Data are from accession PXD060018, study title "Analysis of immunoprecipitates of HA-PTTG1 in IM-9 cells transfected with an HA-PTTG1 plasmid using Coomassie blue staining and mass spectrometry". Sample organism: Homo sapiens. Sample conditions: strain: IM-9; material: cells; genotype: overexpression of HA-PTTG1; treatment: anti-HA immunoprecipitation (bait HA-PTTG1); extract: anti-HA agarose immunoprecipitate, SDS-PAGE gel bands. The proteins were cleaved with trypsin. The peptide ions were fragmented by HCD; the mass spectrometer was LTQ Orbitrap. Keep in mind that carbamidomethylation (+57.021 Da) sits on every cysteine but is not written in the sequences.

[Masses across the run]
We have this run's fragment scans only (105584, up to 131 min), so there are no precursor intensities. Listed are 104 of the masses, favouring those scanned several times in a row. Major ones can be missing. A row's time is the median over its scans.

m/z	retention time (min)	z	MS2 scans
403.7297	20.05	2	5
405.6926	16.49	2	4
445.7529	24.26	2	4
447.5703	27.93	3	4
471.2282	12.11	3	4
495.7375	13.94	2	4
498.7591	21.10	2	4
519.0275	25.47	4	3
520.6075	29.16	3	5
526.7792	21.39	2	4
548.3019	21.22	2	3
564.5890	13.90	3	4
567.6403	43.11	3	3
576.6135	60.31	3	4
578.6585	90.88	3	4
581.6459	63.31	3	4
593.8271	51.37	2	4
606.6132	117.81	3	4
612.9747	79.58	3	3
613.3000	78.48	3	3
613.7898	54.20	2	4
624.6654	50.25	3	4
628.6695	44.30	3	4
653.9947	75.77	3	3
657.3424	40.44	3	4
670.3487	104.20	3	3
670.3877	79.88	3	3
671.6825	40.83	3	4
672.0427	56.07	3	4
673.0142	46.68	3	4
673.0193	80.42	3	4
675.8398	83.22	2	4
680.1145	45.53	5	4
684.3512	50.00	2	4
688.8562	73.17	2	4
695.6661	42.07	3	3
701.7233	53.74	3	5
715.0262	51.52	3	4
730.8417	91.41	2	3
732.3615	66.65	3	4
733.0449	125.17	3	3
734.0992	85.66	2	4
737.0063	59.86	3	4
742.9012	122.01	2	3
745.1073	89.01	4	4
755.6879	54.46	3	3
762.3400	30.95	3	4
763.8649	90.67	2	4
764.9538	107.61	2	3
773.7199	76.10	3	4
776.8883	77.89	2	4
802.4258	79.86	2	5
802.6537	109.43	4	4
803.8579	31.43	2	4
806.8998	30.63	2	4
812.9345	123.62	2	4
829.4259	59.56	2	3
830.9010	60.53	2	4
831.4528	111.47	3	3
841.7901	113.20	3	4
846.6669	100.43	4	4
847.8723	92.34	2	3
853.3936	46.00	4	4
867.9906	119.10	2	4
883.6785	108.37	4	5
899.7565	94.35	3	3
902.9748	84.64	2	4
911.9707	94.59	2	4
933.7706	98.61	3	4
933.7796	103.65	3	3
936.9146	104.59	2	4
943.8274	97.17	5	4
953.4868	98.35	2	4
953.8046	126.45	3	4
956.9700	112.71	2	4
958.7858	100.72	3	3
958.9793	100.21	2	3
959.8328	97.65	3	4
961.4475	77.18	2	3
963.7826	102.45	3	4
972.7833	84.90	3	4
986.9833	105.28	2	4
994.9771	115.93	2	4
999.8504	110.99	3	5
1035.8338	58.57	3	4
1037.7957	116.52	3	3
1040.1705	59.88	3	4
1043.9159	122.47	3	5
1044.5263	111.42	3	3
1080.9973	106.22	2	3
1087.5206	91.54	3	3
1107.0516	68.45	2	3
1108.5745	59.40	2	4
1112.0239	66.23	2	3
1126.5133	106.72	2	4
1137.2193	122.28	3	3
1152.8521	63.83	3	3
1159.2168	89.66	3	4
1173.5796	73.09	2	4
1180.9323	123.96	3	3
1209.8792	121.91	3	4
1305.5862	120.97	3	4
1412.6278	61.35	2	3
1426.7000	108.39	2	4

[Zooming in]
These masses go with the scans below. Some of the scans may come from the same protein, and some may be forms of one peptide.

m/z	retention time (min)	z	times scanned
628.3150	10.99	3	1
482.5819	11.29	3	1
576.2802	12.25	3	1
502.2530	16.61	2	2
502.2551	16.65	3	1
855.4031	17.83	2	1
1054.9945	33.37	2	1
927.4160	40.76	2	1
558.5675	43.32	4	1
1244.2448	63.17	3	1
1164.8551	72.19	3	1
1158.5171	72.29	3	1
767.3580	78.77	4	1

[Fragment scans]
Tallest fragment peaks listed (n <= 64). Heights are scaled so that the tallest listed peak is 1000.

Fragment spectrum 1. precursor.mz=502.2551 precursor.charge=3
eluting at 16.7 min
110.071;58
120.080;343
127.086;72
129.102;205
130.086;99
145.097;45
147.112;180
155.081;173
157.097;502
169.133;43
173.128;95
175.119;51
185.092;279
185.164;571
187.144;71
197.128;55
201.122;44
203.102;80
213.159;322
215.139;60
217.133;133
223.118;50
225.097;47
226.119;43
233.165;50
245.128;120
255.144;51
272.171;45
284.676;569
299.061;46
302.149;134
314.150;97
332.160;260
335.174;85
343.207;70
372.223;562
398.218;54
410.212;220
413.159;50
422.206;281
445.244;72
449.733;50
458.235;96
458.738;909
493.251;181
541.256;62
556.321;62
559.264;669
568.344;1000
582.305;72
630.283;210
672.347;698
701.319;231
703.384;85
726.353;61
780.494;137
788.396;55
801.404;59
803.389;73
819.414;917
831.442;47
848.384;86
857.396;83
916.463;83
Putative IDs:
1. TSPSKSPFLHSGMK picked at isotope +1, probability 0.90
Protein: AT-rich interactive domain-containing protein 1A (ARID1A, O14497)
Peaks accounted for: 819.414 y7, 458.738 y8^2+, 672.347 y6, 559.264 y5, 120.080 Imm-F, 422.206 y4, 332.160 internal SPF, 410.212 y7^2+, 129.102 y1-H2O, 493.251 y9-H2O^2+, 147.112 y1, 130.086 y1-NH3, 314.150 internal SPF-H2O, 335.174 y3, 916.463 y8, 582.305 internal PFLHS, 445.244 internal SPFL, 541.256 y5-H2O, 801.404 y7-H2O, 110.071 Imm-H, 398.218 internal FLH, 449.733 y8-H2O^2+, 413.159 internal HSGM

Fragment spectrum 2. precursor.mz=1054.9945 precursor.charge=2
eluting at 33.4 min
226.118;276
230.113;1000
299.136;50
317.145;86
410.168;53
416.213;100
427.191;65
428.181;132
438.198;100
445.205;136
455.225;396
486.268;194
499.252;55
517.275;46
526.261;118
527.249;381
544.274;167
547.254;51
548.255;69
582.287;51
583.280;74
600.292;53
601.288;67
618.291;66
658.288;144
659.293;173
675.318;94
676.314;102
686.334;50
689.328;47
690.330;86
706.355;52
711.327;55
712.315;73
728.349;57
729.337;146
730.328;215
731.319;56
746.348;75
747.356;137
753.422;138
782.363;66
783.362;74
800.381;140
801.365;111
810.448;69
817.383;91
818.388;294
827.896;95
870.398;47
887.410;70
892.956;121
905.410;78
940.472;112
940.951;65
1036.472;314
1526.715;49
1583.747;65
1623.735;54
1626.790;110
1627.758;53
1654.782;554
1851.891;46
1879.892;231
Putative IDs:
1. VRTEPGIGPEGNMSTGAPQPN, probability 0.85
2. anything else, probability 0.15
Protein: AT-rich interactive domain-containing protein 1A (ARID1A, O14497)
Peaks accounted for: 230.113 y2, 1654.782 b17, 455.225 y4, 226.118 internal GAP, 1879.892 b19, 486.268 b4, 753.422 b7, 526.261 y5, 1626.790 a17, 438.198 y4-NH3, 827.896 b17^2+, 317.145 internal STGA, 783.362 b16-H2O^2+, 583.280 y6, 810.448 b8, 1583.747 b16, 1623.735 y17, 1526.715 b15, 1851.891 a19

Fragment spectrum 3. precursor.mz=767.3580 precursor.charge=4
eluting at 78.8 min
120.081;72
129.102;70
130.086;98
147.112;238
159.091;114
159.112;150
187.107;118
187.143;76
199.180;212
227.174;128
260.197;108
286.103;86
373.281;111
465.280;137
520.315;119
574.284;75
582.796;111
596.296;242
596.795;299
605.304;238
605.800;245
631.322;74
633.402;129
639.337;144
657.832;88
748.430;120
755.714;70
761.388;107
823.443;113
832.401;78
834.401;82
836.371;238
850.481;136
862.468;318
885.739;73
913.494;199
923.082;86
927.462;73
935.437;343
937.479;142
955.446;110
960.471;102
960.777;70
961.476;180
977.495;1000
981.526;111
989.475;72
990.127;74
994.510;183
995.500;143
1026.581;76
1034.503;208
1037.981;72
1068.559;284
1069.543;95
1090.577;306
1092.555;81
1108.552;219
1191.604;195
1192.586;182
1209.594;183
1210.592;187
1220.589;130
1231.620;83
Putative IDs:
1. CFKPALPYLDVDMMDICKENGAYDAK picked at isotope +2, probability 0.25
2. MPTQRDSSTM[Oxidation]SHTVAGGGSGDHSHQVRVK, probability 0.10
3. anything else, probability 0.65
The fragments do not clearly separate these candidates.
Protein: COP9 signalosome complex subunit 3 (COPS3, Q9UNS2), if the peptide is right
Peaks accounted for (best match): 977.495 b8, 1090.577 b9, 147.112 y1, 961.476 b8-NH3 iso1, 955.446 b16^2+, 960.471 b8-NH3, 130.086 y1-NH3, 832.401 b14-H2O^2+, 120.081 Imm-F, 129.102 y1-H2O

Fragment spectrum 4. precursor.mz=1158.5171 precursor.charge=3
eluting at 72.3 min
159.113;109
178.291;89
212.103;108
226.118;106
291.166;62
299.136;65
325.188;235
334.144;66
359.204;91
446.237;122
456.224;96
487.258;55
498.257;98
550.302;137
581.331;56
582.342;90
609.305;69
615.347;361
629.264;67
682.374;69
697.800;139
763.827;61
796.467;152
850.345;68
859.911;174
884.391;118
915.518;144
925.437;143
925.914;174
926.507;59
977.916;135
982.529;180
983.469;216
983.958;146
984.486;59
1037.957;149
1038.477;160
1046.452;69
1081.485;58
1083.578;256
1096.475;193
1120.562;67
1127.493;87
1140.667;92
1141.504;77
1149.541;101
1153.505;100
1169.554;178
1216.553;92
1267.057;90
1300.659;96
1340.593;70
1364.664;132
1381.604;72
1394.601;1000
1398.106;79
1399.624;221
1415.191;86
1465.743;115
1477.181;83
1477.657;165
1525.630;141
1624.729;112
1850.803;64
Putative IDs:
1. TEPGIGPEGNMSTGAPQPNLMPSNPDSGMYSPSR, probability 0.90
Protein: AT-rich interactive domain-containing protein 1A (ARID1A, O14497)
Peaks accounted for: 1394.601 y13, 325.188 internal PNL, 1399.624 b15, 1096.475 y10, 1037.957 y19^2+, 1525.630 y14, 697.800 y13^2+, 550.302 internal PQPNL, 446.237 y4, 884.391 y8, 1624.729 b17, 226.118 internal GAP, 1153.505 b12-NH3, 498.257 b5, 359.204 y3, 1381.604 b15-H2O, 609.305 y5, 299.136 internal PSN

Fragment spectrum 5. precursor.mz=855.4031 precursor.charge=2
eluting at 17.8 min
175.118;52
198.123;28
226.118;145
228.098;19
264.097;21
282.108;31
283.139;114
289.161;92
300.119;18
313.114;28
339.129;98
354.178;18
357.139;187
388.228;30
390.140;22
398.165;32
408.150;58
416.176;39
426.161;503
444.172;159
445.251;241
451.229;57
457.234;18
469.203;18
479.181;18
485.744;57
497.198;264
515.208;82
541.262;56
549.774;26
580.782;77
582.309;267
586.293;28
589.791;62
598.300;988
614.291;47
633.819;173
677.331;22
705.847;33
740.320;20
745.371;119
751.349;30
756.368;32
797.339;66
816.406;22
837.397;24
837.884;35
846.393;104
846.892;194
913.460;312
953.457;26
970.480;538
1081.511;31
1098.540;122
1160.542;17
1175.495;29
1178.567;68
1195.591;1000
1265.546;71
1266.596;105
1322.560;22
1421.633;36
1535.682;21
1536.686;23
Putative IDs:
1. [Gln->pyro-Glu]-QSTGSAPQGPAYHGVNR, probability 0.99
Protein: AT-rich interactive domain-containing protein 1A (ARID1A, O14497)
Peaks accounted for: 1195.591 y11, 598.300 y11^2+, 970.480 y9, 426.161 b5-H2O, 913.460 y8, 582.309 y5, 497.198 b6-H2O, 445.251 y4, 846.892 parent-NH3^2+, 357.139 b4, 633.819 y12^2+, 444.172 b5, 226.118 internal PQ, 1098.540 y10, 745.371 y6, 283.139 internal PQG, 846.393 parent-H2O^2+, 339.129 b4-H2O, 289.161 y2, 515.208 b6, 1265.546 b13, 1178.567 y11-NH3, 797.339 b9, 589.791 y11-NH3^2+, 451.229 internal PQGPA, 485.744 y9^2+, 541.262 y10-NH3^2+, 175.118 y1, 614.291 internal PQGPAY, 416.176 a5, 1421.633 b15, 705.847 y14^2+, 756.368 y15^2+, 282.108 b3-H2O, 1081.511 y10-NH3, 388.228 y3, 198.123 internal PQ-CO, 549.774 y10^2+, 953.457 y9-NH3, 1536.686 b16 iso1, 816.406 y7, 677.331 y13^2+, 1322.560 b14, 1535.682 b16, 740.320 b8, 457.234 y8^2+, 300.119 b3, 354.178 internal APQG

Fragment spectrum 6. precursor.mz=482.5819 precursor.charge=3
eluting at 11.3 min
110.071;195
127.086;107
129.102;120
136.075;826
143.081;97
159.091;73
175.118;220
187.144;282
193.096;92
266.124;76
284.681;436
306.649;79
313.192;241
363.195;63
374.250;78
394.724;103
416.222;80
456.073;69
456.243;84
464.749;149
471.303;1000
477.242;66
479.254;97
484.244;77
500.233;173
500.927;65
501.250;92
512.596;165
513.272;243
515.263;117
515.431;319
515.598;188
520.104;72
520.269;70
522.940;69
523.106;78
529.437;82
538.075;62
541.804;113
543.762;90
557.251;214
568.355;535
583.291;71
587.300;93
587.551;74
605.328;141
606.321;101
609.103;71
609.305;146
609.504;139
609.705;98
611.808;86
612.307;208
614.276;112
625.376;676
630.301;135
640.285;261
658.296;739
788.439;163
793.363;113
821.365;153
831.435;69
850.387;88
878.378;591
Putative IDs:
1. RPMDGTYGPPAKR, probability 0.99
Protein: AT-rich interactive domain-containing protein 1A (ARID1A, O14497)
Peaks accounted for: 471.303 y4, 136.075 Imm-Y, 658.296 b6, 625.376 y6, 878.378 b8, 568.355 y5, 284.681 y5^2+, 640.285 b6-H2O, 313.192 y6^2+, 175.118 y1, 557.251 b5, 788.439 y7, 821.365 b7, 464.749 y9-H2O^2+, 630.301 a6, 793.363 a7, 394.724 y7^2+, 850.387 a8, 374.250 y3

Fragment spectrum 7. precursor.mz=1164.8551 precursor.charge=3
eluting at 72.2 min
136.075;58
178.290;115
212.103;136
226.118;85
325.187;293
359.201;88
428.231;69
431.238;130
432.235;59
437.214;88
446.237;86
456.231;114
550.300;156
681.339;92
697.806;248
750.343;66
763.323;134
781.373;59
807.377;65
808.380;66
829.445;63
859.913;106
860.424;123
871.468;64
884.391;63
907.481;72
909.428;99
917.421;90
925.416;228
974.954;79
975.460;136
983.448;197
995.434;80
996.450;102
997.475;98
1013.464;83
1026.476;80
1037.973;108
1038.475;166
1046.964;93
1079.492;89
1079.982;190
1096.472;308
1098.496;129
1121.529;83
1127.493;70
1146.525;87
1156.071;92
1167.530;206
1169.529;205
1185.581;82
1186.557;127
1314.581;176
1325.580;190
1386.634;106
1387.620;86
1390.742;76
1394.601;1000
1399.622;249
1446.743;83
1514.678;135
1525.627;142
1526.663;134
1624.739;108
Putative IDs:
1. TEPGIGPEGNM[Oxidation]STGAPQPNLMPSNPDSGMYSPSR picked at isotope +3, probability 0.70
2. TEPGIGPEGN[Deamidated]M[Oxidation]STGAPQPNLMPSNPDSGMYSPSR picked at isotope +2, probability 0.05
3. TEP[Oxidation]GIGPEGNMSTGAPQPNLMPSNPDSGMYSPSR picked at isotope +3, probability 0.05
4. anything else, probability 0.20
Protein: AT-rich interactive domain-containing protein 1A (ARID1A, O14497)
Peaks accounted for (best match): 1394.601 y13, 1096.472 y10, 325.187 internal PNL, 697.806 y13^2+, 925.416 y17^2+, 1038.475 y19^2+ iso1, 550.300 internal PQPNL, 1525.627 y14, 763.323 y14^2+, 456.231 internal PNLM, 1037.973 y19^2+, 681.339 internal PQPNLM, 359.201 y3, 437.214 internal PQPN, 446.237 y4, 226.118 internal GAP, 428.231 y4-H2O, 884.391 y8, 781.373 b8, 136.075 Imm-Y

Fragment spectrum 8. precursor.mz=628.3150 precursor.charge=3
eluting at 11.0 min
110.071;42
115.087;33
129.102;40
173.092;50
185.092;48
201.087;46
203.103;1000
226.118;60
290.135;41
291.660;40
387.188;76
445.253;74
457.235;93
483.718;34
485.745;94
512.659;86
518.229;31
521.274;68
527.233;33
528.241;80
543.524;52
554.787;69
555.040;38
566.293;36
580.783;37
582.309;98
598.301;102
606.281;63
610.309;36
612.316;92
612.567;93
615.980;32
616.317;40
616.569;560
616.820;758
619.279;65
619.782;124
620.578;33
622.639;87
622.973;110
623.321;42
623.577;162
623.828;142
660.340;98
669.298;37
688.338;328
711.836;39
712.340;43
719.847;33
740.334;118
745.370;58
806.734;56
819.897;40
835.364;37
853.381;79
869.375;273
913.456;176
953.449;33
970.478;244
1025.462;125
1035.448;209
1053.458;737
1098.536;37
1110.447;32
Relative to scan 5, the neutral mass is about 173.13 Da heavier. Recurring here: scan 5's y4, y5, y6, y10 and y11^2+. Shifted by that mass: scan 5's b6 to 688.338 (b7 here), b8 to 913.456 (b9 here), b9 to 970.478 (b10 here).
Putative IDs:
1. RQSTGSAPQGPAYHGVNR, probability 0.90
Protein: AT-rich interactive domain-containing protein 1A (ARID1A, O14497)
Peaks accounted for: 688.338 b7, 970.478 b10, 913.456 b9, 622.973 parent-NH3^3+ iso1, 598.301 y11^2+, 660.340 a7, 582.309 y5, 485.745 b10^2+, 457.235 b9^2+, 622.639 parent-NH3^3+, 445.253 y4, 745.370 y6, 110.071 Imm-H, 291.660 y5^2+, 1098.536 y10, 953.449 b10-NH3, 719.847 b14^2+

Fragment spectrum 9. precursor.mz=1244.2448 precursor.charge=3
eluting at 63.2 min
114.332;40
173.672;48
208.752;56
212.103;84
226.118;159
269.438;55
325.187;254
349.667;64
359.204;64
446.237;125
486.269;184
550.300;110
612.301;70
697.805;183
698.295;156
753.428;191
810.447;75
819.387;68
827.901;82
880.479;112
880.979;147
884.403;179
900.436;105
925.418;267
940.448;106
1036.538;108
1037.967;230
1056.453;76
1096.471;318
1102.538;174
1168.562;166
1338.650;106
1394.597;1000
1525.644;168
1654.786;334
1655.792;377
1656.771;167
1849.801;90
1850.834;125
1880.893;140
Putative IDs:
1. VRTEPGIGPEGNMSTGAPQPNLMPSNPDSGMYSPSR picked at isotope +2, probability 0.90
Protein: AT-rich interactive domain-containing protein 1A (ARID1A, O14497)
Peaks accounted for: 1394.597 y13, 1655.792 b17 iso1, 1654.786 b17, 1096.471 y10, 925.418 y17^2+, 325.187 internal PNL, 1037.967 y19^2+, 753.428 b7, 486.269 b4, 697.805 y13^2+, 884.403 y8, 1102.538 b22^2+, 1525.644 y14, 226.118 internal PQ, 446.237 y4, 550.300 internal PQPNL, 1036.538 b10, 1338.650 b13, 940.448 b19^2+, 1849.801 y17, 212.103 internal PN, 827.901 b17^2+, 810.447 b8, 819.387 b17-NH3^2+, 359.204 y3

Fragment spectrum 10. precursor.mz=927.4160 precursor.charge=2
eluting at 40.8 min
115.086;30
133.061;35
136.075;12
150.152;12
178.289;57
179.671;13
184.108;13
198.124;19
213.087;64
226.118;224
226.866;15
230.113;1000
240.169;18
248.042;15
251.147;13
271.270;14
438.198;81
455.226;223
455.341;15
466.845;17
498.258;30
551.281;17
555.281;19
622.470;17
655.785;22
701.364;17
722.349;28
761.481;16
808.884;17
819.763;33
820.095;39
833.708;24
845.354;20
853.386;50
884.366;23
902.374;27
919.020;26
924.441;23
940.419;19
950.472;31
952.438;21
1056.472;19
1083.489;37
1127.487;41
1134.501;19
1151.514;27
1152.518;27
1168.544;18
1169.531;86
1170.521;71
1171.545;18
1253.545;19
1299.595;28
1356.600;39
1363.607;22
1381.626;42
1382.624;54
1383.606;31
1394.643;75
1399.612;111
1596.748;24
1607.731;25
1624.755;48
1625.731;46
Compared with scan 2, this peptide measures about 255.16 Da lighter. Recurring here: scan 2's y2 and y4. Shifted by that mass: that scan's b7 to 498.258 (b5 here), b8 to 555.281 (b6 here), b17 to 1399.612 (b15 here), b19 to 1624.755 (b17 here).
Putative IDs:
1. TEPGIGPEGNMSTGAPQPN, probability 0.90
Protein: AT-rich interactive domain-containing protein 1A (ARID1A, O14497)
Peaks accounted for: 230.113 y2, 226.118 internal PQ, 455.226 y4, 1399.612 b15, 438.198 y4-NH3, 1170.521 b12, 213.087 b2-H2O, 1382.624 b15-H2O iso1, 1624.755 b17, 1381.626 b15-H2O, 1356.600 y14, 1083.489 b11, 133.061 y1, 498.258 b5, 1152.518 b12-H2O, 1607.731 b17-NH3, 1596.748 a17, 924.441 a10, 952.438 b10, 198.124 internal PQ-CO, 1253.545 b13-H2O, 555.281 b6, 551.281 internal PGIGPE

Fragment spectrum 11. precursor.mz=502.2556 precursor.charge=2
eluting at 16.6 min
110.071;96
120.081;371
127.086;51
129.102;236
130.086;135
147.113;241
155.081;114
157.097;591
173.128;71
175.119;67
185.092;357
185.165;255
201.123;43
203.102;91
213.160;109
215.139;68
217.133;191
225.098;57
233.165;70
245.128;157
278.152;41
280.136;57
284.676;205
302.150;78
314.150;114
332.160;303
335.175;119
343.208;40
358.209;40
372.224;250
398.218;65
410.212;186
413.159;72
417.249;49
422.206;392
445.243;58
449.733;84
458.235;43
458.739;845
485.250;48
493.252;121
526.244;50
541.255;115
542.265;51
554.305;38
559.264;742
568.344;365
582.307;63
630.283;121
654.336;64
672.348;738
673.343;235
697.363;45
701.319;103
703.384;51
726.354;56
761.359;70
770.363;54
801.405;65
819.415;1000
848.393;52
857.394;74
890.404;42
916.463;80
Putative IDs:
1. SPFLHSGMK, probability 0.99
Protein: AT-rich interactive domain-containing protein 1A (ARID1A, O14497)
Peaks accounted for: 819.415 y7, 458.739 y8^2+, 559.264 y5, 672.348 y6, 157.097 a2, 422.206 y4, 120.081 Imm-F, 185.092 b2, 332.160 b3, 147.113 y1, 129.102 y1-H2O, 217.133 internal PF-CO, 410.212 y7^2+, 245.128 internal PF, 130.086 y1-NH3, 493.252 parent-H2O^2+, 335.175 y3, 541.255 y5-H2O, 314.150 b3-H2O, 110.071 Imm-H, 449.733 y8-H2O^2+, 916.463 y8, 857.394 b8, 413.159 internal HSGM, 398.218 internal FLH, 801.405 y7-H2O, 654.336 y6-H2O, 582.307 b5, 445.243 b4, 225.098 internal HS, 280.136 y5^2+, 726.354 b7, 417.249 a4, 485.250 internal FLHS, 278.152 y2, 358.209 internal PFL, 554.305 a5

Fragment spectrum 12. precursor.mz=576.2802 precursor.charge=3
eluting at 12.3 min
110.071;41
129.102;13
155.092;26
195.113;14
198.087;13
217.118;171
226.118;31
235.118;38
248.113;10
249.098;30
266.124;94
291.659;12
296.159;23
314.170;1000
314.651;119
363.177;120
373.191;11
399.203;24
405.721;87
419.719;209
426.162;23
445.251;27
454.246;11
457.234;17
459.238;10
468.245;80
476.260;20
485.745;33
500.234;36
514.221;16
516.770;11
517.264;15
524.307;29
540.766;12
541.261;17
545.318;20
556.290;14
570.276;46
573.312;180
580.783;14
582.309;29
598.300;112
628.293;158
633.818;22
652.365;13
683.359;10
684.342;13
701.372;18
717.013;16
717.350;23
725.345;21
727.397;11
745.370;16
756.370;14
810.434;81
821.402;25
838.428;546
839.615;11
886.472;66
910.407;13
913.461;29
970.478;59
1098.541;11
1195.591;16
Compared with scan 5, the neutral mass is about 17.03 Da heavier. Shared peaks include scan 5's y8^2+, y9, y9^2+, y10, y11, y11^2+, y12^2+ and y15^2+.
Putative IDs:
1. QSTGSAPQGPAYHGVNR, probability 0.90
Protein: AT-rich interactive domain-containing protein 1A (ARID1A, O14497)
Peaks accounted for: 598.300 y11^2+, 970.478 y9, 570.276 parent-H2O^3+, 110.071 Imm-H, 485.745 y9^2+, 582.309 y5, 913.461 y8, 445.251 y4, 633.818 y12^2+, 457.234 y8^2+, 541.261 y10-NH3^2+, 514.221 b6-H2O, 745.370 y6, 1195.591 y11, 756.370 y15^2+, 198.087 b2-H2O, 291.659 y5^2+, 373.191 y6^2+, 1098.541 y10

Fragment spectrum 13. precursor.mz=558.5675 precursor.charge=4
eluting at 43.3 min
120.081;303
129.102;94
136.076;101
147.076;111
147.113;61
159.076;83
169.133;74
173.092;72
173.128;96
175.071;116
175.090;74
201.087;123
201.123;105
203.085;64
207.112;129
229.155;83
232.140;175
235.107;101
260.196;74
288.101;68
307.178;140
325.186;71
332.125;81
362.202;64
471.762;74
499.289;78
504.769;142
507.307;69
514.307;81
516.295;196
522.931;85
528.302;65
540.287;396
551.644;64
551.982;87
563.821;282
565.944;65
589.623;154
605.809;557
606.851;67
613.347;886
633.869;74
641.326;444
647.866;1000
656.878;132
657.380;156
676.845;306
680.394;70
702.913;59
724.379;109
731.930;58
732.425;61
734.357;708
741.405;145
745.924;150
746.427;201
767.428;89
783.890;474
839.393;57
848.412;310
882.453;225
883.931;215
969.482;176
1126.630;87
Putative IDs:
1. KAGPPVPASHIAPAPVQPPMIR, probability 0.90
Protein: AT-rich interactive domain-containing protein 1A (ARID1A, O14497)
Peaks accounted for: 647.866 b14^2+, 613.347 y5, 120.081 b3-H2O^2+, 563.821 b12^2+, 746.427 b16^2+ iso1, 516.295 y4, 745.924 b16^2+, 741.405 y6, 307.178 y5^2+, 724.379 y6-NH3, 1126.630 b12, 471.762 b10^2+, 325.186 internal PVQ, 528.302 b11^2+

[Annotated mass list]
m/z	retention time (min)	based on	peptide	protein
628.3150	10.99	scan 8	RQSTGSAPQGPAYHGVNR	ARID1A
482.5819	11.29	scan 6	RPMDGTYGPPAKR	ARID1A
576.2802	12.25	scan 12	QSTGSAPQGPAYHGVNR	ARID1A
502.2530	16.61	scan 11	SPFLHSGMK	ARID1A
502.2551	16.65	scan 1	TSPSKSPFLHSGMK picked at isotope +1	ARID1A
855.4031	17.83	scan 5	[Gln->pyro-Glu]-QSTGSAPQGPAYHGVNR	ARID1A
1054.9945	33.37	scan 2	VRTEPGIGPEGNMSTGAPQPN	ARID1A
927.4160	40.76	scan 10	TEPGIGPEGNMSTGAPQPN	ARID1A
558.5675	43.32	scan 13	KAGPPVPASHIAPAPVQPPMIR	ARID1A
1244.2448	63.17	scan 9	VRTEPGIGPEGNMSTGAPQPNLMPSNPDSGMYSPSR picked at isotope +2	ARID1A
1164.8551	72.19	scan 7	TEPGIGPEGNM[Oxidation]STGAPQPNLMPSNPDSGMYSPSR picked at isotope +3 (modification uncertain)	ARID1A
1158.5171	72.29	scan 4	TEPGIGPEGNMSTGAPQPNLMPSNPDSGMYSPSR	ARID1A
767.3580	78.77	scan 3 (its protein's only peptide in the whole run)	CFKPALPYLDVDMMDICKENGAYDAK picked at isotope +2 (only a guess)	COPS3, if the peptide is right (rests on one peptide)

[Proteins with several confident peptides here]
- Scans 1, 2, 4, 5, 6, 7, 8, 9, 10, 11, 12 and 13: 10 peptides of AT-rich interactive domain-containing protein 1A (ARID1A, O14497). These scans cover residues 1288-1323, 1371-1383, 1511-1528, 1599-1612 and 1615-1636 of its 2285 residues.